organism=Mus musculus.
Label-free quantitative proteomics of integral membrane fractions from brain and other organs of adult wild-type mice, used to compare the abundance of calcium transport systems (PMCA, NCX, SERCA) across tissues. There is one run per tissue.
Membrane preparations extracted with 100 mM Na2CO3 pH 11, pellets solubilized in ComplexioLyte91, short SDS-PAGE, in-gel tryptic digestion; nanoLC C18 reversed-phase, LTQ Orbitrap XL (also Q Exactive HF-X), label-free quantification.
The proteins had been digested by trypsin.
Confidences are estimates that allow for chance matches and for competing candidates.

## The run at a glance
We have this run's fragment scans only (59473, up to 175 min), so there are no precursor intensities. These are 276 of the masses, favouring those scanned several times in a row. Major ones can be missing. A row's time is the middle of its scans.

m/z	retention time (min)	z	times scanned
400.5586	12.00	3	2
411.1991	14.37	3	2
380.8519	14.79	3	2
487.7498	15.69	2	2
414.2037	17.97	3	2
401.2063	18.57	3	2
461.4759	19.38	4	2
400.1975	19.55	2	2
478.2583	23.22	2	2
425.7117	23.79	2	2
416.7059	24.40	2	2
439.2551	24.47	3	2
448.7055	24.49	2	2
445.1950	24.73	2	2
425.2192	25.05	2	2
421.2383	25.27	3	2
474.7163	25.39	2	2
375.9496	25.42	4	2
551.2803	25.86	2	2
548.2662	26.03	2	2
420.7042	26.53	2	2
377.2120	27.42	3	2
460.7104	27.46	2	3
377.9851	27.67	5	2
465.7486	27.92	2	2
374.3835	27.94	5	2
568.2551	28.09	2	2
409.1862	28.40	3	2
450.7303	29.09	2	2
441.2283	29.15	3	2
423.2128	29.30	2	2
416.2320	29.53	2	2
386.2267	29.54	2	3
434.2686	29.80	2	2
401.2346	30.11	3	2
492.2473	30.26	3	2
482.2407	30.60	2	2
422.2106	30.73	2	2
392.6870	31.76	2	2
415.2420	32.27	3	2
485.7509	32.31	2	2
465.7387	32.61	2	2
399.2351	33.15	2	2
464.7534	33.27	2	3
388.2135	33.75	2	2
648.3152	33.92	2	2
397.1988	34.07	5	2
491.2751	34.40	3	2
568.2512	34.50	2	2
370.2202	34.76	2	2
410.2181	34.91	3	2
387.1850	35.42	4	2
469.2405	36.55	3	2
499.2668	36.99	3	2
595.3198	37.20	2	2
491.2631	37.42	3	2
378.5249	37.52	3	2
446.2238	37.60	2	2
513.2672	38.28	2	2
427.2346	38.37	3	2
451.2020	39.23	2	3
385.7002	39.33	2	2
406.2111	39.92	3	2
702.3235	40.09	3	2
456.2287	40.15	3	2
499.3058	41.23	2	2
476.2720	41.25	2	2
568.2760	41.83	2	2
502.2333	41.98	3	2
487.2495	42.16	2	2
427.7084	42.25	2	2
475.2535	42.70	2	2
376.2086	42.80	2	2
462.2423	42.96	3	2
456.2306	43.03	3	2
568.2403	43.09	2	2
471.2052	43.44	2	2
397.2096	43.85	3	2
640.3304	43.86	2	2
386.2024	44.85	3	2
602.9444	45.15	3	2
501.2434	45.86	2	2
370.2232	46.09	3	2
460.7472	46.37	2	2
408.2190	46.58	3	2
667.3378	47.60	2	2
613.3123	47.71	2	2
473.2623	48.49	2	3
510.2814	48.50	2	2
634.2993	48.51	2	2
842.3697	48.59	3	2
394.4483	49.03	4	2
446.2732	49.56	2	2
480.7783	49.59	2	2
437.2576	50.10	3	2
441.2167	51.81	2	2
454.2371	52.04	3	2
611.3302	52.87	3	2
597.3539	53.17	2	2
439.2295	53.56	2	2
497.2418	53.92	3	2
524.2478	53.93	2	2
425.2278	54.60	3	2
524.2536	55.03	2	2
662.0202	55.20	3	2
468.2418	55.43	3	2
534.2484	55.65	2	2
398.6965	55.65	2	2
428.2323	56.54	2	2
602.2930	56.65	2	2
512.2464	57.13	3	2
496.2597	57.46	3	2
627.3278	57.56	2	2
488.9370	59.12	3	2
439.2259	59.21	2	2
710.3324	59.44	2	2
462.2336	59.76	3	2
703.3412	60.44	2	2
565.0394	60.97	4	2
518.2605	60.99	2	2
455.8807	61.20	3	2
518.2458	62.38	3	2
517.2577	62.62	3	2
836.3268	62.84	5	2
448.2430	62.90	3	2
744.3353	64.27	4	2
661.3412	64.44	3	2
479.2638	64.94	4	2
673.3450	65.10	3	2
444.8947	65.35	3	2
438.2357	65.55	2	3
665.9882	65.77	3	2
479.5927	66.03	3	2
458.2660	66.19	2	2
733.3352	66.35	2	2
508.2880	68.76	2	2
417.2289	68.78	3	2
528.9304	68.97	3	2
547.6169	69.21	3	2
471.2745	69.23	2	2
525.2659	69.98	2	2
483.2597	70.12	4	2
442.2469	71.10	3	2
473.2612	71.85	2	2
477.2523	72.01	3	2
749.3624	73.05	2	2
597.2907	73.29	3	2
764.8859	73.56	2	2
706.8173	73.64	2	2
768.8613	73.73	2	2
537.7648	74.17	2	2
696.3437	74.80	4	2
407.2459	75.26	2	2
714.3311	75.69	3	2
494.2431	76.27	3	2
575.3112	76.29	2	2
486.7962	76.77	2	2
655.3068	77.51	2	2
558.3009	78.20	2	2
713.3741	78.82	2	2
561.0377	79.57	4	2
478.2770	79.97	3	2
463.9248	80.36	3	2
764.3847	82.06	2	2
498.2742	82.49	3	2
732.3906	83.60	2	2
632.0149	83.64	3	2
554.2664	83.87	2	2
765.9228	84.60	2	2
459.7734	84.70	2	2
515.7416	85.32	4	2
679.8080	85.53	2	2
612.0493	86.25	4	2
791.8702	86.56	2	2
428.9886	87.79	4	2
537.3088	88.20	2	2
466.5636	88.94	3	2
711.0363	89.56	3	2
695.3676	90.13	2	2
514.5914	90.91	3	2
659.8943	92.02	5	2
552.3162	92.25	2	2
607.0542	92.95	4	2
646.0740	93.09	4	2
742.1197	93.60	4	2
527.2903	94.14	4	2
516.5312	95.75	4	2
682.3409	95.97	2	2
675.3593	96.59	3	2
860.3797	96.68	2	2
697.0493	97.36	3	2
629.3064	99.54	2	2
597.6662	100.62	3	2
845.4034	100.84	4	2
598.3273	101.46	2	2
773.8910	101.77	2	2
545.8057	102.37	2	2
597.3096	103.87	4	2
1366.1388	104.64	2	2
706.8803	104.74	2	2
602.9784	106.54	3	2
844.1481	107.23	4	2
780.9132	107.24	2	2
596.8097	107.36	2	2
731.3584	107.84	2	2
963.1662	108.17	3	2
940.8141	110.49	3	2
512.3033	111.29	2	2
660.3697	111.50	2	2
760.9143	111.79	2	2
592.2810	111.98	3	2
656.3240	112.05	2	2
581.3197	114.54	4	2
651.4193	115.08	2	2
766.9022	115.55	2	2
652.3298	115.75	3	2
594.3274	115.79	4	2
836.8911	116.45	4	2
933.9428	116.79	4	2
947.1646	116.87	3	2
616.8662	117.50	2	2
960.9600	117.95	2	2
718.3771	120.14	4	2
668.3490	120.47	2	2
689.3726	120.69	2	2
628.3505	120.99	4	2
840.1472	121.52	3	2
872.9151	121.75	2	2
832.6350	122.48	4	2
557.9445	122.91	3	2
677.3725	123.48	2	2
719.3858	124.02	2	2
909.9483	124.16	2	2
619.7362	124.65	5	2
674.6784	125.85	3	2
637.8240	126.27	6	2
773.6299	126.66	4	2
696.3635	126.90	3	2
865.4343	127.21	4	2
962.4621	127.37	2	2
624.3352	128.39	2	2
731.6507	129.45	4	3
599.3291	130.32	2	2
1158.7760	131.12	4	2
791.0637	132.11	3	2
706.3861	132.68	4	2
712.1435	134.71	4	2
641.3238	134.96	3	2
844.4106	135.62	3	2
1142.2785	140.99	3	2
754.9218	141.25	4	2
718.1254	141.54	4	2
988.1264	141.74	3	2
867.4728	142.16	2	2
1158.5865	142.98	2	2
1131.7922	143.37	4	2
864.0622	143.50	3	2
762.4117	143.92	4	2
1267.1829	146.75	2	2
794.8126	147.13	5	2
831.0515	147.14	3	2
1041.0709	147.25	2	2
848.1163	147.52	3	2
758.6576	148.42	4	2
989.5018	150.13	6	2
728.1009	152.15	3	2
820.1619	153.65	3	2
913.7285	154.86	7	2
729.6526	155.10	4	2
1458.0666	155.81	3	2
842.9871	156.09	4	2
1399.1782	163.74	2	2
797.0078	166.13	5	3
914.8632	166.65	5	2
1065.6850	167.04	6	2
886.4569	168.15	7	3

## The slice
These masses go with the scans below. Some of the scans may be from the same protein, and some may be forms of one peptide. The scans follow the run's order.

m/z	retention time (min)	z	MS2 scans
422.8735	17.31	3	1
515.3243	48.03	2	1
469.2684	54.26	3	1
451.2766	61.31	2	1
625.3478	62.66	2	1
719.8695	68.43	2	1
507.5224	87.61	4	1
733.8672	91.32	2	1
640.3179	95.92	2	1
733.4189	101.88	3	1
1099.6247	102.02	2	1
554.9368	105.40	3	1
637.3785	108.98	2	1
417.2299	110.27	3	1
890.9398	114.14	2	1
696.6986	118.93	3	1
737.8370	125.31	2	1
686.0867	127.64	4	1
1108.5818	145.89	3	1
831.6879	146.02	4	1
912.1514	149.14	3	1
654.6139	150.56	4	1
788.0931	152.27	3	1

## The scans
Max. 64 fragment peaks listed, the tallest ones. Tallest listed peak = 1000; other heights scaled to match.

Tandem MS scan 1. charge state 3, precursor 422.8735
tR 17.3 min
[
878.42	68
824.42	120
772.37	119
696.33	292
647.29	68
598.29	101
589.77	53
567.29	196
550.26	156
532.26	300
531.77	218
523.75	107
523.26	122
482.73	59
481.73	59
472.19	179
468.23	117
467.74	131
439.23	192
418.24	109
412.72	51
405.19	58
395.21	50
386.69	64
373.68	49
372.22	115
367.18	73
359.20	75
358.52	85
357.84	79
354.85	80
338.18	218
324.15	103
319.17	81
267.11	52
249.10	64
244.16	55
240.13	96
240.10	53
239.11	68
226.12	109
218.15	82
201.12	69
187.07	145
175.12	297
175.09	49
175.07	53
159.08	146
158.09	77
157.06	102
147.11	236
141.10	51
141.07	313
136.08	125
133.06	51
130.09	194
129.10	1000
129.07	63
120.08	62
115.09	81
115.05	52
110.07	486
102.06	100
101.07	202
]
Marked peaks: y1 at 175.12 | y2 at 338.18 | y3 at 439.23 | y4 at 567.29 | y5 at 696.33 | y6 at 824.42 | y6²⁺ at 412.72 | y9²⁺ at 598.29 | b2 at 187.07 | y1-NH3 at 158.09 | y4-NH3 at 550.26 | y7-H2O²⁺ at 467.74 | y7-NH3²⁺ at 468.23 | y8-H2O²⁺ at 531.77 | y8-NH3²⁺ at 532.26 | y9-NH3²⁺ at 589.77 | a2 at 159.08 | immonium Q at 101.07 | immonium E at 102.06 | immonium Y at 136.08
Proposed sequence: ADQQKEQTYR - near certain, 99%
From: 2-hydroxyacyl-CoA lyase 2 (Ilvbl, Q8BU33)

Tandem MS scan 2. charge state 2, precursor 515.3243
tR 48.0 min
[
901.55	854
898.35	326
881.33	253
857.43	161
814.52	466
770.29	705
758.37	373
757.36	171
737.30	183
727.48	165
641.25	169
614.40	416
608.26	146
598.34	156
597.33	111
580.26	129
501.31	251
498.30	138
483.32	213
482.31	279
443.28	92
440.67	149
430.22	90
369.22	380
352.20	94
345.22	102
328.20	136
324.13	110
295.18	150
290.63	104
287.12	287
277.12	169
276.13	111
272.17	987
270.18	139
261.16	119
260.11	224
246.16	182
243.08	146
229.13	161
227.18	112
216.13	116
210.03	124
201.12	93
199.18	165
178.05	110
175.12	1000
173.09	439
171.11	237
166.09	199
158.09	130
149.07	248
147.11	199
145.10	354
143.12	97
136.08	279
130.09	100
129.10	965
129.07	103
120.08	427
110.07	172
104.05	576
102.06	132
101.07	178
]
Marked peaks: y1 at 175.12 | y4 at 501.31 | y5 at 614.40 | y6 at 727.48 | y7 at 814.52 | y8 at 901.55 | b2 at 216.13 | y1-NH3 at 158.09
Proposed sequence: KSSIIIVNR - near certain, 99%
From: 2-hydroxyacyl-CoA lyase 2 (Ilvbl, Q8BU33)

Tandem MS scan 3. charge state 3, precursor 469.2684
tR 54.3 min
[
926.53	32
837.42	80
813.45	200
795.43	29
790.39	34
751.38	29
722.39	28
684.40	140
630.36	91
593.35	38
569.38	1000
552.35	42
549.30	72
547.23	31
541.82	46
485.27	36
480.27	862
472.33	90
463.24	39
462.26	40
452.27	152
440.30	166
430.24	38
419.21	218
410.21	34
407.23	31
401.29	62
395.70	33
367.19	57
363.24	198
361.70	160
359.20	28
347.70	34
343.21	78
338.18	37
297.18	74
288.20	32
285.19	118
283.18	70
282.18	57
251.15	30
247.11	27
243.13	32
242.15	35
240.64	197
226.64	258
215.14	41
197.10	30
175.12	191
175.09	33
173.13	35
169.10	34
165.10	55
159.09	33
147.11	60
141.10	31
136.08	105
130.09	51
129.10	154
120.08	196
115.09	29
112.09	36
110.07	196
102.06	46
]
Marked peaks: y1 at 175.12 | y2 at 288.20 | y3 at 401.29 | y5 at 569.38 | y5²⁺ at 285.19 | y6 at 684.40 | y7 at 813.45 | y8 at 926.53 | b3 at 343.21 | b4 at 480.27 | b4²⁺ at 240.64 | b5 at 593.35 | b5²⁺ at 297.18 | b6 at 722.39 | b6²⁺ at 361.70 | b7 at 837.42 | b7²⁺ at 419.21 | y5-NH3 at 552.35 | y7-H2O at 795.43 | b2-NH3²⁺ at 120.08 | b4-NH3 at 463.24 | b7-H2O²⁺ at 410.21 | a4 at 452.27 | int PA-CO at 141.10 | int PA at 169.10 | int IE-CO at 215.14 | int IE at 243.13 | int HI at 251.15 | int PAL at 282.18 | int SHI at 338.18 | immonium E at 102.06 | immonium H at 110.07 | immonium R-NH3 at 112.09
Proposed sequence: RVSHIEDPALIR - near certain, 99%
From: NADH dehydrogenase [ubiquinone] 1 beta subcomplex subunit 4 (Ndufb4, Q9CQC7)

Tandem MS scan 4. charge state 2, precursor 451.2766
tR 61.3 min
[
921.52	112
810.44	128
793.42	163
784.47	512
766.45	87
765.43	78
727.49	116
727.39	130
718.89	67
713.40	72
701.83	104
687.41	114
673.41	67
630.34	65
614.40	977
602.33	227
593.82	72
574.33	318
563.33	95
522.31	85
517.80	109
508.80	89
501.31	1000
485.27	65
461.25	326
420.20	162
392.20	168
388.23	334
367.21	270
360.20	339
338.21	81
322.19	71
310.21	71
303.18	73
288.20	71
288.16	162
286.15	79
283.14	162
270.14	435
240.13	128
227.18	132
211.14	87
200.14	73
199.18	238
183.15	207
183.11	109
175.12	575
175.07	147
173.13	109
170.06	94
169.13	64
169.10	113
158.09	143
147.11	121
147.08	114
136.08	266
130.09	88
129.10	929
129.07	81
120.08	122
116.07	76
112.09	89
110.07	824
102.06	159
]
Against scan 2, the neutral mass is about 128.10 Da lighter. Recurring here: that scan's y1, y4, y5 and y6.
Marked peaks: y1 at 175.12 | y3 at 388.23 | y4 at 501.31 | y5 at 614.40 | y6 at 727.49 | b2 at 175.07 | b3 at 288.16 | y1-NH3 at 158.09 | b3-H2O at 270.14 | a2 at 147.08 | immonium R-NH3 at 112.09
Proposed sequence: SSIIIVNR - near certain, 99%
From: 2-hydroxyacyl-CoA lyase 2 (Ilvbl, Q8BU33)
Probably co-isolated: QVRPVTEKLPANHPLLTGQR (5+), giving y2 at 303.18 | y3 at 360.20 | y4 at 461.25 | y5 at 574.33 | y6 at 687.41 | y7 at 784.47 | b7 at 810.44

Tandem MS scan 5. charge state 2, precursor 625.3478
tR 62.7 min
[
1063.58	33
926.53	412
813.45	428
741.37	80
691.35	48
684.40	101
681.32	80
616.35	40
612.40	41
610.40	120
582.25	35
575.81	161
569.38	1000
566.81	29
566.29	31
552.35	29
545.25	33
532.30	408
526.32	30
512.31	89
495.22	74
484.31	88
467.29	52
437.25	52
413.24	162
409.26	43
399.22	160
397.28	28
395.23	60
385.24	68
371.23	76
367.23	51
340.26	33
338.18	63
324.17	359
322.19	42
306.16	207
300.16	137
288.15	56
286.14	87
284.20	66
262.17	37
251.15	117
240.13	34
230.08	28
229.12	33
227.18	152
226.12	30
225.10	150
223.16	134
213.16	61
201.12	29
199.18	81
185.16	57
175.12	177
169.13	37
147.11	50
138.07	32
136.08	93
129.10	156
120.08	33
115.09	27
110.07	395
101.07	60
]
Against scan 3, this peptide measures about 156.10 Da lighter. Shared peaks include that scan's y1, y5, y6, y7 and y8. Shifted by that mass: that scan's b4 to 324.17 (b3 here), b5 to 437.25 (b4 here), b6 to 566.29 (b5 here), b7 to 681.32 (b6 here).
Marked peaks: y1 at 175.12 | y5 at 569.38 | y6 at 684.40 | y7 at 813.45 | y8 at 926.53 | y9 at 1063.58 | y9²⁺ at 532.30 | y10²⁺ at 575.81 | b3 at 324.17 | b4 at 437.25 | b5 at 566.29 | b6 at 681.32 | y5-NH3 at 552.35 | y10-H2O²⁺ at 566.81 | b3-H2O at 306.16 | a4 at 409.26 | int LI-CO at 199.18 | int HI-CO at 223.16 | int SH at 225.10 | int LI at 227.18 | int HI at 251.15 | int SHI at 338.18 | int HIED at 495.22 | immonium H at 110.07
Proposed sequence: VSHIEDPALIR - near certain, 99%
From: NADH dehydrogenase [ubiquinone] 1 beta subcomplex subunit 4 (Ndufb4, Q9CQC7)

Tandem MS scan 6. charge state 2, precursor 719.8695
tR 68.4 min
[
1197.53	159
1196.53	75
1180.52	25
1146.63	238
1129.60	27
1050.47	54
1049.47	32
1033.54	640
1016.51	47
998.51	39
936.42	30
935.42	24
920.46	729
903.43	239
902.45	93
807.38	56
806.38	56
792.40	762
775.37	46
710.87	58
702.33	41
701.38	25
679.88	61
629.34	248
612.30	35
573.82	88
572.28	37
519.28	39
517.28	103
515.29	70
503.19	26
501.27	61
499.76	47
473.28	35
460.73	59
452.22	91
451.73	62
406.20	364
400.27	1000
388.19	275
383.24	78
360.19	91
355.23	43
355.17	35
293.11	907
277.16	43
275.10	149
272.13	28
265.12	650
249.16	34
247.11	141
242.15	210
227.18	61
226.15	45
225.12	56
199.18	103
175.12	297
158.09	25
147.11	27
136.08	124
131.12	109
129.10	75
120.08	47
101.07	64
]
Marked peaks: y1 at 175.12 | y3 at 400.27 | y4 at 515.29 | y5 at 629.34 | y6 at 792.40 | y7 at 920.46 | y7²⁺ at 460.73 | y8 at 1033.54 | y8²⁺ at 517.28 | y9 at 1146.63 | y9²⁺ at 573.82 | b2 at 293.11 | b3 at 406.20 | b4 at 519.28 | y1-NH3 at 158.09 | y3-NH3 at 383.24 | y5-NH3 at 612.30 | y6-NH3 at 775.37 | y7-H2O at 902.45 | y7-NH3 at 903.43 | y7-H2O²⁺ at 451.73 | y7-NH3²⁺ at 452.22 | y8-NH3 at 1016.51 | y9-NH3 at 1129.60 | b2-H2O at 275.10 | b3-H2O at 388.19 | b4-H2O at 501.27 | a2 at 265.12 | prec-H2O²⁺ at 710.87 | int LL-CO at 199.18 | int PK at 226.15 | int LL at 227.18 | int LQ at 242.15 | int YL-CO at 249.16 | int YL at 277.16 | int LLQ at 355.23 | immonium Q at 101.07 | immonium Y at 136.08
Proposed sequence: EYLLQYNDPKR - near certain, 99%
From: NADH dehydrogenase [ubiquinone] 1 beta subcomplex subunit 4 (Ndufb4, Q9CQC7)

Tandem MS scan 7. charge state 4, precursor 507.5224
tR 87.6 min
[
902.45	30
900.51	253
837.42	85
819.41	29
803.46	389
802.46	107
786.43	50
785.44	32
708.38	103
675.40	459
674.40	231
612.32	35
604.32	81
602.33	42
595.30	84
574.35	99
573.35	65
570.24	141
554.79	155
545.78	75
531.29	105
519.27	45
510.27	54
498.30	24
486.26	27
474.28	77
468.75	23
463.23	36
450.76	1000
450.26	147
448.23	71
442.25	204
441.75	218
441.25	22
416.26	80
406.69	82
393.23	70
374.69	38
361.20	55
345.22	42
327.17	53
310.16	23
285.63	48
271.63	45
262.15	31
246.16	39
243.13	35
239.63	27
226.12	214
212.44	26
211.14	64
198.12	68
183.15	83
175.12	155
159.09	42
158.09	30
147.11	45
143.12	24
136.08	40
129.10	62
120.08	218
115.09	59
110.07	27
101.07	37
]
Marked peaks: y1 at 175.12 | y2 at 246.16 | y3 at 345.22 | y4 at 416.26 | y5 at 531.29 | y6 at 602.33 | y14³⁺ at 486.26 | b6 at 708.38 | b7 at 837.42 | b8²⁺ at 468.75 | b9²⁺ at 519.27 | b10²⁺ at 554.79 | b11²⁺ at 604.32 | y1-NH3 at 158.09 | b7-H2O at 819.41 | b9-H2O²⁺ at 510.27 | b10-H2O²⁺ at 545.78 | immonium H at 110.07 | immonium F at 120.08
Proposed sequence: VVDTRHEVTAVFAADAVAR - near certain, 99%
From: 2-hydroxyacyl-CoA lyase 2 (Ilvbl, Q8BU33)
Probably co-isolated: IPQTVLWR (2+), giving b2 at 211.14 | y2 at 361.20 | y3 at 474.28 | y4 at 573.35 | y5 at 674.40 | y6 at 802.46

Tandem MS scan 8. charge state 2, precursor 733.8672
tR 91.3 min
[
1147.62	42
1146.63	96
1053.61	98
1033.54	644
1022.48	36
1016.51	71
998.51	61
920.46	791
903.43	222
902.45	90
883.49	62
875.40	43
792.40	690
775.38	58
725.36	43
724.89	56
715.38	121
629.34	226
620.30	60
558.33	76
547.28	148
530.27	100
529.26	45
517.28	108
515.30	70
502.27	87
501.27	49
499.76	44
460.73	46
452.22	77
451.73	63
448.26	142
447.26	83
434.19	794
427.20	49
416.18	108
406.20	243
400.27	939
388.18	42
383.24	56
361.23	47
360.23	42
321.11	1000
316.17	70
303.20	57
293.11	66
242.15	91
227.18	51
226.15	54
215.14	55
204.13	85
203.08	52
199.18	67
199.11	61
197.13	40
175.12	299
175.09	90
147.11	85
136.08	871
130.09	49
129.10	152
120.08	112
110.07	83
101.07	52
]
Against scan 6, this peptide measures about 28.00 Da heavier. Shared peaks include that scan's y4, y5, y6, y7, y7²⁺, y8, y8²⁺ and y9. Shifted by that mass: that scan's b2 to 321.11, b3 to 434.19, b4 to 547.28.
Marked peaks: y1 at 175.12 | y3 at 400.27 | y4 at 515.30 | y5 at 629.34 | y6 at 792.40 | y7 at 920.46 | y7²⁺ at 460.73 | y8 at 1033.54 | y8²⁺ at 517.28 | y9 at 1146.63 | b2 at 321.11 | b3 at 434.19 | b4 at 547.28 | y3-NH3 at 383.24 | y6-NH3 at 775.38 | y7-H2O at 902.45 | y7-NH3 at 903.43 | y7-H2O²⁺ at 451.73 | y7-NH3²⁺ at 452.22 | y8-NH3 at 1016.51 | b3-H2O at 416.18 | b4-H2O at 529.26 | a2 at 293.11 | a3 at 406.20 | int LL-CO at 199.18 | int PK at 226.15 | int LL at 227.18 | int LQ at 242.15 | immonium Q at 101.07 | immonium Y at 136.08
Proposed sequence: [Formyl]-EYLLQYNDPKR - very likely, 85% or none of these - long shot, 15%
From: NADH dehydrogenase [ubiquinone] 1 beta subcomplex subunit 4 (Ndufb4, Q9CQC7)

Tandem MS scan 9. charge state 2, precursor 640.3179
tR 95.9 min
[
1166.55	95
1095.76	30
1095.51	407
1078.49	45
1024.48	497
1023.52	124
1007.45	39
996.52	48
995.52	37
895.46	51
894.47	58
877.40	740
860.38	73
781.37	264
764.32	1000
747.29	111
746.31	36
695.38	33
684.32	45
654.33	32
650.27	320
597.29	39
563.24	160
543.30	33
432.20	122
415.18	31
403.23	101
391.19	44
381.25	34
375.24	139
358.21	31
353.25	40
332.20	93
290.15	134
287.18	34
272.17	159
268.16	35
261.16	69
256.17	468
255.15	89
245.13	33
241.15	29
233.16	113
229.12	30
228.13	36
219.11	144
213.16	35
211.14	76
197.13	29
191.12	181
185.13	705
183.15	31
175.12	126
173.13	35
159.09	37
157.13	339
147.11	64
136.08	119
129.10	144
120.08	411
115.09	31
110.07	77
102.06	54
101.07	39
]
Marked peaks: y1 at 175.12 | y2 at 272.17 | y3 at 432.20 | y4 at 563.24 | y5 at 650.27 | y6 at 764.32 | y7 at 877.40 | y8 at 1024.48 | y9 at 1095.51 | y10 at 1166.55 | b2 at 185.13 | b3 at 256.17 | b4 at 403.23 | y2-NH3 at 255.15 | y3-NH3 at 415.18 | y6-H2O at 746.31 | y6-NH3 at 747.29 | y7-NH3 at 860.38 | y9-NH3 at 1078.49 | a2 at 157.13 | int AF-CO at 191.12 | int AF at 219.11 | int LN at 228.13 | int FL-CO at 233.16 | int FL at 261.16 | int AAF at 290.15 | int AFL at 332.20 | immonium F at 120.08
Proposed sequence: LAAFLNSMC[Carbamidomethyl]PR - near certain, 99%
From: Fatty-acid amide hydrolase 1 (Faah, O08914)

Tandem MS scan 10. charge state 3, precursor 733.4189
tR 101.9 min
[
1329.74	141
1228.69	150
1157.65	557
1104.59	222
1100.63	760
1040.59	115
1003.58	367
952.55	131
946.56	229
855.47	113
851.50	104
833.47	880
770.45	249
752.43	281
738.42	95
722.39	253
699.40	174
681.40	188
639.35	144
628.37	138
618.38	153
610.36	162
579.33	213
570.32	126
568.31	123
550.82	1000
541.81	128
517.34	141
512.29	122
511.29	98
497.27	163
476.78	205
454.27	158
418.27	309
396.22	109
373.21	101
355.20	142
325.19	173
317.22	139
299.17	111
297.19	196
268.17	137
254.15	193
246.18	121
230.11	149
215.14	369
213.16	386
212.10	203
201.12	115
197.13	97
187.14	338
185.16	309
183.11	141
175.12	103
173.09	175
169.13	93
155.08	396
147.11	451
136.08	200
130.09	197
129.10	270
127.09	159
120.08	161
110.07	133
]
Marked peaks: y1 at 147.11 | y2 at 246.18 | y3 at 317.22 | y4 at 418.27 | y5 at 517.34 | y6 at 618.38 | y8 at 833.47 | y9 at 946.56 | y10 at 1003.58 | y11 at 1100.63 | y11²⁺ at 550.82 | y12 at 1157.65 | y12²⁺ at 579.33 | y13 at 1228.69 | y14 at 1329.74 | b2 at 215.14 | b4 at 373.21 | b7 at 628.37 | b8 at 699.40 | b9 at 770.45 | y1-H2O at 129.10 | y1-NH3 at 130.09 | y4-NH3²⁺ at 201.12 | y11-H2O²⁺ at 541.81 | y12-H2O²⁺ at 570.32 | b2-H2O at 197.13 | b3-H2O at 254.15 | b4-H2O at 355.20 | b5-H2O at 454.27 | b6-H2O at 511.29 | b7-H2O at 610.36 | b8-H2O at 681.40 | b9-H2O at 752.43 | b10-H2O at 851.50 | b11-H2O at 952.55 | a2 at 187.14 | int GP-CO at 127.09 | int GP at 155.08 | int TA at 173.09 | int GPG at 212.10 | int TAG at 230.11 | int PGL at 268.17 | int GVAA at 299.17 | int GPGL at 325.19
Proposed sequence: LTGTVGVAAVTAGPGLTNTVTAVK - near certain, 99%
From: 2-hydroxyacyl-CoA lyase 2 (Ilvbl, Q8BU33)

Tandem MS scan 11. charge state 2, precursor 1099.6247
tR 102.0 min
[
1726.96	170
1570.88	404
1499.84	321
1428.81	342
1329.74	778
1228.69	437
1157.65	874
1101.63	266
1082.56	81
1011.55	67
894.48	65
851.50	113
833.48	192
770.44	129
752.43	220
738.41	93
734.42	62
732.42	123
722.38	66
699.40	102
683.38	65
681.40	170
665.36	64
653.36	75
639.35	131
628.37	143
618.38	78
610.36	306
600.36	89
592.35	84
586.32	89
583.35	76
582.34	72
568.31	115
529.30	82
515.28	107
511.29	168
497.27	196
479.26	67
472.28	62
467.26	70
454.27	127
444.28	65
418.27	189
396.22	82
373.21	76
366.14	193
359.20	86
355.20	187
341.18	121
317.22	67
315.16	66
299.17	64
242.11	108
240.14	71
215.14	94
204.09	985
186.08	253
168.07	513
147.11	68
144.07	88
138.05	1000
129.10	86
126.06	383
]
Same neutral mass as scan 10, at another charge and at about the same time. Shared peaks include scan 10's y1, y3, y4, y6, y8, y12, y13 and y14.
Marked peaks: y1 at 147.11 | y3 at 317.22 | y4 at 418.27 | y6 at 618.38 | y7 at 732.42 | y8 at 833.48 | y12 at 1157.65 | y13 at 1228.69 | y14 at 1329.74 | y15 at 1428.81 | y16 at 1499.84 | y17 at 1570.88 | b2 at 215.14 | b4 at 373.21 | b5 at 472.28 | b6 at 529.30 | b7 at 628.37 | b8 at 699.40 | b9 at 770.44 | y1-H2O at 129.10 | b4-H2O at 355.20 | b5-H2O at 454.27 | b6-H2O at 511.29 | b7-H2O at 610.36 | b8-H2O at 681.40 | b9-H2O at 752.43 | b10-H2O at 851.50 | a5 at 444.28 | int GVAA at 299.17 | int NTV at 315.16
Proposed sequence: LTGTVGVAAVTAGPGLTNTVTAVK - near certain, 99%
From: 2-hydroxyacyl-CoA lyase 2 (Ilvbl, Q8BU33)

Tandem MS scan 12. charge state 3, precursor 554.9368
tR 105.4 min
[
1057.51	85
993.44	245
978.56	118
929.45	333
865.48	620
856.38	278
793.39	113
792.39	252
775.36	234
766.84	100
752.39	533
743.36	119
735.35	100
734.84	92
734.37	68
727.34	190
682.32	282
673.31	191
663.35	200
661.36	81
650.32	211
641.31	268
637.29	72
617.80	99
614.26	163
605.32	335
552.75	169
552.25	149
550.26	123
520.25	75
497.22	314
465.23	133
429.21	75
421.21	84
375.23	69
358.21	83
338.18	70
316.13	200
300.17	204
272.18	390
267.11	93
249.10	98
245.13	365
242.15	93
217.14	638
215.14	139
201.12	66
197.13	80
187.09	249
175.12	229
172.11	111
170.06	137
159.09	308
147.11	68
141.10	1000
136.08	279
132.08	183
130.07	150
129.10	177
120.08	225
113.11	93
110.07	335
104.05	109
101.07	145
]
Marked peaks: y1 at 175.12 | y2 at 338.18 | y4 at 614.26 | y5 at 727.34 | y6 at 856.38 | y7 at 993.44 | y7²⁺ at 497.22 | y9²⁺ at 617.80 | y10²⁺ at 682.32 | y11²⁺ at 775.36 | b2 at 300.17 | b3 at 429.21 | y4-CH4SO at 550.26 | y5-CH4SO at 663.35 | y6-CH4SO at 792.39 | y7-CH4SO at 929.45 | y7-CH4SO²⁺ at 465.23 | y8-CH4SO at 1057.51 | y8-H2O²⁺ at 552.25 | y10-CH4SO²⁺ at 650.32 | y10-H2O²⁺ at 673.31 | y11-CH4SO²⁺ at 743.36 | y11-NH3²⁺ at 766.84 | a2 at 272.18 | immonium Q at 101.07 | immonium M at 104.05 | immonium H at 110.07 | immonium Y at 136.08 | immonium W at 159.09 | y8-H2O²⁺ M+1 at 552.75
Proposed sequence: LWELQHEIEM[Oxidation]YR - near certain, 99%
From: Fatty-acid amide hydrolase 1 (Faah, O08914)

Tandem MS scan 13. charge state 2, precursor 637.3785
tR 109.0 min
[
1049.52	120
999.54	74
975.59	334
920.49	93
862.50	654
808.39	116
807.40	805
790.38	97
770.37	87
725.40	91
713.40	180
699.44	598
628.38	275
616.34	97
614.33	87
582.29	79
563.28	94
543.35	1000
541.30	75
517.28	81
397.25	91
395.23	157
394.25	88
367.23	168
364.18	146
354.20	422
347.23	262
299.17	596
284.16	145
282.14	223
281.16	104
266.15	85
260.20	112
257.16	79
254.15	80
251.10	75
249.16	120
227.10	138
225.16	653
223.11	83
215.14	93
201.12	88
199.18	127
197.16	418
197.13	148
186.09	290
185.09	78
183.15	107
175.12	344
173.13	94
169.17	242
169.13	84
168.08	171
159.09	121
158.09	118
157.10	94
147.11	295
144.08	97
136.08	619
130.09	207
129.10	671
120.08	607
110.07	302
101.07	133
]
Marked peaks: y1 at 147.11 | y2 at 260.20 | y3 at 347.23 | y5 at 543.35 | y7 at 699.44 | y8 at 862.50 | y9 at 975.59 | b2 at 186.09 | b3 at 299.17 | y1-H2O at 129.10 | y1-NH3 at 130.09 | b2-H2O at 168.08 | b3-H2O at 281.16 | b3-NH3 at 282.14 | b4-H2O at 394.25 | b4-NH3 at 395.23 | b6-H2O at 614.33 | b7-H2O at 713.40 | a1 at 101.07 | a2 at 158.09 | prec-H2O²⁺ at 628.38 | int GV at 157.10 | int VP-CO at 169.13 | int SL-CO at 173.13 | int VP at 197.13 | int SL at 201.12 | int GVP at 254.15 | int PVS-H2O at 266.15 | int PVS at 284.16 | int PVSL at 397.25 | immonium Y at 136.08
Proposed sequence: QGLLYGVPVSLK - near certain, 99%
From: Fatty-acid amide hydrolase 1 (Faah, O08914)

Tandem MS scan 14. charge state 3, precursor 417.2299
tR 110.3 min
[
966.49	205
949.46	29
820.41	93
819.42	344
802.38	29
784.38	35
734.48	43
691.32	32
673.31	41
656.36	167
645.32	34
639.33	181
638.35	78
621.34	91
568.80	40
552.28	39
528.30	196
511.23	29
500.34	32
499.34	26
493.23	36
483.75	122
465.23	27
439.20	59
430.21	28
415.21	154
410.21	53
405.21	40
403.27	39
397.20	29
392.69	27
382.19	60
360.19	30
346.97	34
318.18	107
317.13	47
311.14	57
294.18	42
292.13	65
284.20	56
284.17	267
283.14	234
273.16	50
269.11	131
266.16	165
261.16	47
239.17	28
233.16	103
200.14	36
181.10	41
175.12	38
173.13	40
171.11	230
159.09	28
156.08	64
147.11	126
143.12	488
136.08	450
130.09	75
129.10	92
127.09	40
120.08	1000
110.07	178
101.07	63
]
Marked peaks: y1 at 147.11 | y2 at 284.17 | y3 at 415.21 | y4 at 528.30 | y5 at 656.36 | y6 at 819.42 | y6²⁺ at 410.21 | y7 at 966.49 | y7²⁺ at 483.75 | y9²⁺ at 568.80 | b2 at 171.11 | b3 at 284.20 | y1-H2O at 129.10 | y1-NH3 at 130.09 | y2-H2O at 266.16 | y3-H2O at 397.20 | y5-NH3 at 639.33 | y6-NH3 at 802.38 | y7-NH3 at 949.46 | a2 at 143.12 | int LF-CO at 233.16 | int LF at 261.16 | int MH at 269.11 | int FY-CO at 283.14 | int YQ at 292.13 | int FY at 311.14 | int GLF at 318.18 | int LMH at 382.19 | int YQL at 405.21 | int FYQ at 439.20 | int LFYQ at 552.28 | immonium Q at 101.07 | immonium H at 110.07 | immonium F at 120.08 | immonium Y at 136.08
Proposed sequence: LGLFYQLMHK - near certain, 99%
From: 2-hydroxyacyl-CoA lyase 2 (Ilvbl, Q8BU33)

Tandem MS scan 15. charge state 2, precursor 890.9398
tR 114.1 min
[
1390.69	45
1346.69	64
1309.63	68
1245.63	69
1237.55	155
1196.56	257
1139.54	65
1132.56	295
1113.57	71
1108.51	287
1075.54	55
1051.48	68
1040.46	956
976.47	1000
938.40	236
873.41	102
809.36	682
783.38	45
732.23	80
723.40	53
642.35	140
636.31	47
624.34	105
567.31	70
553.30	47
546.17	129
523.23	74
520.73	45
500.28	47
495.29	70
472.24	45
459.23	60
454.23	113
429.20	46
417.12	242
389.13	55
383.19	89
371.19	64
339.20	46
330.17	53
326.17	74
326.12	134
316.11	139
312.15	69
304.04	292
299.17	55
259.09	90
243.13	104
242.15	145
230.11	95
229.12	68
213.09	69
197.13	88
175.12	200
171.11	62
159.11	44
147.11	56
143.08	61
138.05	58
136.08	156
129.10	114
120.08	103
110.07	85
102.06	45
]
Marked peaks: y1 at 175.12 | y5 at 523.23 | y6 at 636.31 | y7 at 783.38 | y9 at 1040.46 | y9²⁺ at 520.73 | y10 at 1139.54 | y11 at 1196.56 | y12 at 1309.63 | b2 at 143.08 | b3 at 242.15 | b4 at 371.19 | b5 at 472.24 | b7 at 642.35 | y5-CH4SO at 459.23 | y9-CH4SO at 976.47 | y10-CH4SO at 1075.54 | y11-CH4SO at 1132.56 | y12-CH4SO at 1245.63 | y13-CH4SO at 1346.69 | b5-H2O at 454.23 | b6-H2O at 567.31 | b7-H2O at 624.34 | b8-H2O at 723.40 | int VET-H2O at 312.15 | int VET at 330.17 | immonium E at 102.06 | immonium F at 120.08
Proposed sequence: AAVETLGVPC[Carbamidomethyl]FLGGM[Oxidation]SR - near certain, 99%
From: 2-hydroxyacyl-CoA lyase 2 (Ilvbl, Q8BU33)

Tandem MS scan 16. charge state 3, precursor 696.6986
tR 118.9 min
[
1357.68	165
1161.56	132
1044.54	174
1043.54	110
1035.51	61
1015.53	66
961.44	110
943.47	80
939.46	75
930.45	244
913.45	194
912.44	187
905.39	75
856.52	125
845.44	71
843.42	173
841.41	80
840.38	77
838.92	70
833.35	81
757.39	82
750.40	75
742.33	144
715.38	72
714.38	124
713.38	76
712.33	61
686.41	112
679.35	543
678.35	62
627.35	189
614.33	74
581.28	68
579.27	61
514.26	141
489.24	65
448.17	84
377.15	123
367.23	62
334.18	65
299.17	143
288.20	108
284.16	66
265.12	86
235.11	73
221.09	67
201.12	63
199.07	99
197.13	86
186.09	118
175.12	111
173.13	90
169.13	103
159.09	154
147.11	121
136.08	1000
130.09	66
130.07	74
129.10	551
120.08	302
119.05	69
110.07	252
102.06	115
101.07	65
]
Relative to scan 13, this peptide measures about 814.33 Da heavier. Recurring here: scan 13's b2, b3 and y1. Shifted by that mass: that scan's y3 to 1161.56 (y9 here), y5 to 1357.68 (y11 here).
Marked peaks: y1 at 147.11 | y6 at 833.35 | y7 at 961.44 | y9 at 1161.56 | y9²⁺ at 581.28 | y11 at 1357.68 | y11²⁺ at 679.35 | y13²⁺ at 757.39 | y14²⁺ at 838.92 | b2 at 186.09 | b3 at 299.17 | y1-H2O at 129.10 | y1-NH3 at 130.09 | b6-H2O at 614.33 | b7-NH3 at 714.38 | a1 at 101.07 | prec²⁺ at 1044.54 | int PVS at 284.16 | int LYG at 334.18 | immonium E at 102.06 | immonium F at 120.08 | immonium Y at 136.08
Proposed sequence: QGLLYGVPVSLKEC[Carbamidomethyl]FSYK - near certain, 99%
From: Fatty-acid amide hydrolase 1 (Faah, O08914)

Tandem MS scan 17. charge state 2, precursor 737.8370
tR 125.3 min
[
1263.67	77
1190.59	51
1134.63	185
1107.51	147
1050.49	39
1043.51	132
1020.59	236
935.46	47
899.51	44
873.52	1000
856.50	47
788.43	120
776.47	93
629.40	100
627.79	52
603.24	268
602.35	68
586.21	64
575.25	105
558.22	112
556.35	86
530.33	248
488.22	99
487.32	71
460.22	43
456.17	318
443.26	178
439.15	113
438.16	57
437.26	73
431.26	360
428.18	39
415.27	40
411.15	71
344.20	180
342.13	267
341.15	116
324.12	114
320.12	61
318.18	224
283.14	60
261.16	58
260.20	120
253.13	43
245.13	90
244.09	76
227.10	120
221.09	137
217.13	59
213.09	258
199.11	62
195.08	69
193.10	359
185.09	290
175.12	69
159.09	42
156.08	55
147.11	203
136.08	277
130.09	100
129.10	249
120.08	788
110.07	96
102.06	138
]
Marked peaks: y1 at 147.11 | y2 at 260.20 | y4 at 487.32 | y5 at 602.35 | y6 at 788.43 | y7 at 935.46 | y8 at 1050.49 | y9 at 1107.51 | y10²⁺ at 627.79 | b2 at 221.09 | y1-H2O at 129.10 | y1-NH3 at 130.09 | y9-CH4SO at 1043.51 | y10-CH4SO at 1190.59 | a2 at 193.10 | int FGD at 320.12 | immonium F at 120.08 | immonium Y at 136.08 | immonium W at 159.09
Proposed sequence: GYFGDM[Oxidation]WDNILK - near certain, 99%
From: Fatty-acid amide hydrolase 1 (Faah, O08914)
Probably co-isolated: DPENFPFVVLGNK (2+), giving b2 at 213.09 | y2 at 261.16 | y3 at 318.18 | b3 at 342.13 | y4 at 431.26 | b4 at 456.17 | y5 at 530.33 | b5 at 603.24 | y6 at 629.40 | y7 at 776.47 | y8 at 873.52 | y9 at 1020.59 | y10 at 1134.63 | y11 at 1263.67

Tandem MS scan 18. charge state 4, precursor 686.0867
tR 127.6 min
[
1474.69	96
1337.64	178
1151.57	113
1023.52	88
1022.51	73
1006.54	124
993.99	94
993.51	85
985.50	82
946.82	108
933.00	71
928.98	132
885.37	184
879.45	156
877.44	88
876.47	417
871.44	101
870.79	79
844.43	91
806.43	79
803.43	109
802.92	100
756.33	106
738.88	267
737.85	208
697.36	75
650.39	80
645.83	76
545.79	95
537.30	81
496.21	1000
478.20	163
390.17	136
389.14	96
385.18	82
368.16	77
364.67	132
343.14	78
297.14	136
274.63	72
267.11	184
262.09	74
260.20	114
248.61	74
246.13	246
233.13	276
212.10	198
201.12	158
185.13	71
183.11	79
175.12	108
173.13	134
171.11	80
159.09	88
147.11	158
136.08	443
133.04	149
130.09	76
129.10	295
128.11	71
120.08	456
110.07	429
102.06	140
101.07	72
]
Marked peaks: y1 at 147.11 | y2 at 260.20 | y4 at 537.30 | y5 at 650.39 | y8 at 1022.51 | y9 at 1151.57 | y10 at 1337.64 | y11 at 1474.69 | y11²⁺ at 737.85 | y14²⁺ at 879.45 | y15²⁺ at 928.98 | b2 at 267.11 | b3 at 368.16 | b4 at 496.21 | b4²⁺ at 248.61 | b5²⁺ at 297.14 | b6 at 756.33 | b7 at 885.37 | y1-H2O at 129.10 | y1-NH3 at 130.09 | b4-H2O at 478.20 | int VA at 171.11 | int AL at 185.13 | int PYE at 390.17 | immonium Q at 101.07 | immonium E at 102.06 | immonium H at 110.07 | immonium Y at 136.08 | immonium W at 159.09 | y8 M+1 at 1023.52
Proposed sequence: HETQPYEVALVHWENEELNYIK - near certain, 99%
From: Required for meiotic nuclear division protein 1 homolog (Rmnd1, Q8CI78)

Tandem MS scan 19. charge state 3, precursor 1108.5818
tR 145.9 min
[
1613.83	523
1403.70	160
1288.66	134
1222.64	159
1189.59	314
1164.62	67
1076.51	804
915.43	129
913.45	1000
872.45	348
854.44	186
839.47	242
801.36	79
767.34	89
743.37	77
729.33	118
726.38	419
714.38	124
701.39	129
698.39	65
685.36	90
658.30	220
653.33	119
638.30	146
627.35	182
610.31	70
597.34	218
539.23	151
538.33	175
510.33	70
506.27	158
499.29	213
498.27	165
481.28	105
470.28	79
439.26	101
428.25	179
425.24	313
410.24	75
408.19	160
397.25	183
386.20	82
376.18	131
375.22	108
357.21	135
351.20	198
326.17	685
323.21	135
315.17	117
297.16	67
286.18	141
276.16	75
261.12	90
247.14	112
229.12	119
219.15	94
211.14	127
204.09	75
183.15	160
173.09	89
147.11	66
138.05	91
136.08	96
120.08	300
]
Marked peaks: y1 at 147.11 | y2 at 276.16 | y3 at 375.22 | y4 at 506.27 | y5 at 653.33 | y7 at 913.45 | y8 at 1076.51 | y9 at 1189.59 | y10 at 1288.66 | y11 at 1403.70 | y13 at 1613.83 | b2 at 173.09 | b3 at 286.18 | b4 at 357.21 | b5 at 428.25 | b6 at 499.29 | b7 at 627.35 | b8 at 714.38 | b10 at 872.45 | b14 at 1222.64 | b5-H2O at 410.24 | b6-H2O at 481.28 | b10-H2O at 854.44 | int LP-CO at 183.15 | int LP at 211.14 | int VF-CO at 219.15 | int VE at 229.12 | int VF at 247.14 | int YP at 261.12 | int PLD at 326.17 | int PGPV at 351.20 | int FVE at 376.18 | int PYF at 408.19 | int PLDV at 425.24 | int VELP at 439.26 | int PGPVF at 498.27 | int PLDVL at 538.33 | int PYFM at 539.23 | int PGPVFV at 597.34 | int PYFMV at 638.30 | int PLDVLY at 701.39 | int PYFMVE at 767.34 | immonium F at 120.08 | immonium Y at 136.08
Proposed sequence: TAIAAAQSGTPGPVFVELPLDVLYPYFMVEK - near certain, 99%
From: 2-hydroxyacyl-CoA lyase 2 (Ilvbl, Q8BU33)

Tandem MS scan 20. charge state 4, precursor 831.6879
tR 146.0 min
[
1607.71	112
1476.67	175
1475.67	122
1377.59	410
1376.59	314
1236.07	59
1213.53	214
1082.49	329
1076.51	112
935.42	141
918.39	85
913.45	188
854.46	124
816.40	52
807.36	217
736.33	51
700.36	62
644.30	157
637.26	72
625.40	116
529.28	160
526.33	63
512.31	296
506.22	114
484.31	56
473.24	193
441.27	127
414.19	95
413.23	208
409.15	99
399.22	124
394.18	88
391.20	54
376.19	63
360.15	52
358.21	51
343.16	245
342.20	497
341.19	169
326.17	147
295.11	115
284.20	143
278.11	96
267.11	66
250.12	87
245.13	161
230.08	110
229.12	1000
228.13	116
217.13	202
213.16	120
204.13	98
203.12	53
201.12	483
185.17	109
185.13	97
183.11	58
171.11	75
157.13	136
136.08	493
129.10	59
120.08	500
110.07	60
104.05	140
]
Marked peaks: y6 at 816.40 | y7 at 913.45 | y8 at 1076.51 | y1-H2O at 129.10 | immonium M at 104.05 | immonium F at 120.08 | immonium Y at 136.08
Proposed sequence: TAIAAAQSGTPGPVFVELPLDVLYPYFMVEK - toss-up, 60% or none of these - toss-up, 40%
From: 2-hydroxyacyl-CoA lyase 2 (Ilvbl, Q8BU33), if the peptide is right

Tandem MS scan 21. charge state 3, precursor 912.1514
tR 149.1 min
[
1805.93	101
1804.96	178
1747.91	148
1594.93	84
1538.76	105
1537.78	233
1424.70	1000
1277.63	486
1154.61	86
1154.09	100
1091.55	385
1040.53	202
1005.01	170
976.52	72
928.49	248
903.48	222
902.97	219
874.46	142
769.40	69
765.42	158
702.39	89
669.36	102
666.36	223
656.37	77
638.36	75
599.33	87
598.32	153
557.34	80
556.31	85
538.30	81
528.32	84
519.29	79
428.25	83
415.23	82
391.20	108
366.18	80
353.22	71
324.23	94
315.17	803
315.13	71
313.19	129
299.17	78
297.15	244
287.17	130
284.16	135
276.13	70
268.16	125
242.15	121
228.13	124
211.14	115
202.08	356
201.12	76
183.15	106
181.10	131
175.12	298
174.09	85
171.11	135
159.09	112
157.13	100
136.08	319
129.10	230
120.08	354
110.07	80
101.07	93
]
Marked peaks: y1 at 175.12 | y3 at 391.20 | y4 at 519.29 | y5 at 666.36 | y6 at 765.42 | y7 at 928.49 | y8 at 1091.55 | y9 at 1277.63 | y10 at 1424.70 | y11 at 1537.78 | y11²⁺ at 769.40 | y13 at 1747.91 | y13²⁺ at 874.46 | y14 at 1804.96 | y14²⁺ at 902.97 | y15²⁺ at 976.52 | y16²⁺ at 1005.01 | y17²⁺ at 1040.53 | y20²⁺ at 1154.09 | b2 at 202.08 | b3 at 315.17 | b4 at 428.25 | b6 at 556.31 | b3-H2O at 297.15 | b6-H2O at 538.30 | b7-NH3 at 638.36 | a2 at 174.09 | a3 at 287.17 | a6 at 528.32 | int LG at 171.11 | int PL-CO at 183.15 | int SL at 201.12 | int PL at 211.14 | int GAV at 228.13 | int LGA at 242.15 | int GPL at 268.16 | int AGF at 276.13 | int GAVA at 299.17 | int PLI at 324.23 | int FGPL at 415.23 | immonium F at 120.08 | immonium Y at 136.08 | immonium W at 159.09
Proposed sequence: NSLLGAVAGFGPLIFWYYVFKTDR - near certain, 99%
From: NADH dehydrogenase [ubiquinone] 1 beta subcomplex subunit 4 (Ndufb4, Q9CQC7)

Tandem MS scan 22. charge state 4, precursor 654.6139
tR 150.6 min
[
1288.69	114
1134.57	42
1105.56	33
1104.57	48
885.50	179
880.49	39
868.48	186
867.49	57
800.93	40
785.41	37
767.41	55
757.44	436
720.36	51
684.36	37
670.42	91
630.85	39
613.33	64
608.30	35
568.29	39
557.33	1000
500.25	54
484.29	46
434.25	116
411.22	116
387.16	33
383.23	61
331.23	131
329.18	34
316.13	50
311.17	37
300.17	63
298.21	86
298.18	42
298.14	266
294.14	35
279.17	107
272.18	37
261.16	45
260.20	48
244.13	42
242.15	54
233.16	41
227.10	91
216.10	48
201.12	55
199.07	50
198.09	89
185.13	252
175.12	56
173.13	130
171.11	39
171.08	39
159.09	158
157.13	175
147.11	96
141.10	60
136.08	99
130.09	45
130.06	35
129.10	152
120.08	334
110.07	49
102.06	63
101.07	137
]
Marked peaks: y1 at 147.11 | y2 at 260.20 | y3 at 331.23 | y5 at 557.33 | y5²⁺ at 279.17 | y6 at 670.42 | y7 at 757.44 | y8 at 885.50 | b2 at 185.13 | b3 at 298.21 | b4 at 484.29 | b5 at 613.33 | b7 at 785.41 | b11 at 1288.69 | y1-H2O at 129.10 | y1-NH3 at 130.09 | y8-H2O at 867.49 | y8-NH3 at 868.48 | y8-H2O²⁺ at 434.25 | b7-H2O at 767.41 | b8-H2O at 880.49 | a2 at 157.13 | int SI-CO at 173.13 | int QS-H2O at 198.09 | int SI at 201.12 | int QS at 216.10 | int PE at 227.10 | int FI-CO at 233.16 | int IQ at 242.15 | int DK at 244.13 | int FI at 261.16 | int PEA at 298.14 | int SIP at 298.18 | int SIQ-H2O at 311.17 | int WE at 316.13 | int SIQ at 329.18 | int WEA at 387.16 | int IPEA at 411.22 | int AIWE at 500.25 | immonium Q at 101.07 | immonium E at 102.06 | immonium F at 120.08 | immonium W at 159.09
Proposed sequence: LAIWEATLDKFIESIQSIPEALK - near certain, 99%
From: Required for meiotic nuclear division protein 1 homolog (Rmnd1, Q8CI78)

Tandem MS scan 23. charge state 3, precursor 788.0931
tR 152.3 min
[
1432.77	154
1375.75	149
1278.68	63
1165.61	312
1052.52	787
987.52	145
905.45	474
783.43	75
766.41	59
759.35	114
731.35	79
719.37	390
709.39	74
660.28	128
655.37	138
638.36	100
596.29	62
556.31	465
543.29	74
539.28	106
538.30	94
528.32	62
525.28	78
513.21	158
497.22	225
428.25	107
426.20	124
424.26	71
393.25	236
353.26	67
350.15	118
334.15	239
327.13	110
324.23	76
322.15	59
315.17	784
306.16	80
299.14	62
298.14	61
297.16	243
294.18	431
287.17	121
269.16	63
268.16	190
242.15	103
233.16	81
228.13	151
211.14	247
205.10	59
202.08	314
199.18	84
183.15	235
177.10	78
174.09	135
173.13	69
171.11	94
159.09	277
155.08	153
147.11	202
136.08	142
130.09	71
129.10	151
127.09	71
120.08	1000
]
Compared with scan 21, this peptide measures about 372.17 Da lighter. The peaks in common include that scan's b2, b3, b4 and b6. Moved by the same mass: scan 21's y4 to 147.11 (y1 here), y5 to 294.18 (y2 here), y6 to 393.25 (y3 here), y8 to 719.37 (y5 here), y9 to 905.45 (y6 here).
Marked peaks: y1 at 147.11 | y2 at 294.18 | y3 at 393.25 | y5 at 719.37 | y6 at 905.45 | y7 at 1052.52 | y8 at 1165.61 | y9 at 1278.68 | y10 at 1375.75 | y11 at 1432.77 | b2 at 202.08 | b3 at 315.17 | b4 at 428.25 | b6 at 556.31 | b7 at 655.37 | b9 at 783.43 | b11 at 987.52 | y1-H2O at 129.10 | y1-NH3 at 130.09 | b3-H2O at 297.16 | b3-NH3 at 298.14 | b6-H2O at 538.30 | b6-NH3 at 539.28 | b7-NH3 at 638.36 | b8-NH3 at 709.39 | b9-NH3 at 766.41 | a2 at 174.09 | a3 at 287.17 | a6 at 528.32 | int GP-CO at 127.09 | int GP at 155.08 | int LG at 171.11 | int GF-CO at 177.10 | int PL-CO at 183.15 | int GF at 205.10 | int PL at 211.14 | int GAV at 228.13 | int LGA at 242.15 | int GPL at 268.16 | int YY-CO at 299.14 | int FW-CO at 306.16 | int WY-CO at 322.15 | int PLI at 324.23 | int YY at 327.13 | int FW at 334.15 | int WY at 350.15 | int YYV at 426.20 | int FWY at 497.22 | int WYY at 513.21 | int FWYY at 660.28 | immonium F at 120.08 | immonium Y at 136.08 | immonium W at 159.09
Proposed sequence: NSLLGAVAGFGPLIFWYYVFK - near certain, 99%
From: NADH dehydrogenase [ubiquinone] 1 beta subcomplex subunit 4 (Ndufb4, Q9CQC7)

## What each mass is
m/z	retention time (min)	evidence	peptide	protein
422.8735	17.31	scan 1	ADQQKEQTYR	Ilvbl
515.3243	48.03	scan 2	KSSIIIVNR	Ilvbl
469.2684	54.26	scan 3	RVSHIEDPALIR	Ndufb4
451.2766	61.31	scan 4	SSIIIVNR	Ilvbl
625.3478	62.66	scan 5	VSHIEDPALIR	Ndufb4
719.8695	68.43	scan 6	EYLLQYNDPKR	Ndufb4
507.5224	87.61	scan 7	VVDTRHEVTAVFAADAVAR	Ilvbl
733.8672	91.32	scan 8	[Formyl]-EYLLQYNDPKR	Ndufb4
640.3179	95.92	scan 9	LAAFLNSMC[Carbamidomethyl]PR	Faah
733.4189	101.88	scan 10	LTGTVGVAAVTAGPGLTNTVTAVK	Ilvbl
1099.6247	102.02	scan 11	LTGTVGVAAVTAGPGLTNTVTAVK	Ilvbl
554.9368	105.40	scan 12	LWELQHEIEM[Oxidation]YR	Faah
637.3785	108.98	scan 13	QGLLYGVPVSLK	Faah
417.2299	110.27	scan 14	LGLFYQLMHK	Ilvbl
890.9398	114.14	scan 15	AAVETLGVPC[Carbamidomethyl]FLGGM[Oxidation]SR	Ilvbl
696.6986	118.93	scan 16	QGLLYGVPVSLKEC[Carbamidomethyl]FSYK	Faah
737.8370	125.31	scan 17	GYFGDM[Oxidation]WDNILK	Faah
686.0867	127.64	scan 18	HETQPYEVALVHWENEELNYIK	Rmnd1
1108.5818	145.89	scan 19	TAIAAAQSGTPGPVFVELPLDVLYPYFMVEK	Ilvbl
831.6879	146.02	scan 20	TAIAAAQSGTPGPVFVELPLDVLYPYFMVEK (uncertain)	Ilvbl, if the peptide is right
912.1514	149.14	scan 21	NSLLGAVAGFGPLIFWYYVFKTDR	Ndufb4
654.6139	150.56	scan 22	LAIWEATLDKFIESIQSIPEALK	Rmnd1
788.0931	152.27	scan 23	NSLLGAVAGFGPLIFWYYVFK	Ndufb4

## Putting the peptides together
- Scans 1, 2, 4, 7, 10, 11, 14, 15 and 19: 8 peptides of 2-hydroxyacyl-CoA lyase 2 (Ilvbl, Q8BU33). These scans cover residues 36-45, 92-134, 191-221, 306-322, 367-375 and 425-434 of its 632 residues. Scan 20 may belong here too.
- Scans 3, 5, 6, 8, 21 and 23: 5 peptides of NADH dehydrogenase [ubiquinone] 1 beta subcomplex subunit 4 (Ndufb4, Q9CQC7). These scans cover residues 46-67 and 86-109 of its 129 residues.
- Scans 9, 12, 13, 16 and 17: 5 peptides of Fatty-acid amide hydrolase 1 (Faah, O08914). These scans cover residues 131-148, 429-439, 444-455 and 525-536 of its 579 residues.
- Scans 18 and 22: 2 peptides of Required for meiotic nuclear division protein 1 homolog (Rmnd1, Q8CI78). These scans cover residues 255-276 and 316-338 of its 450 residues.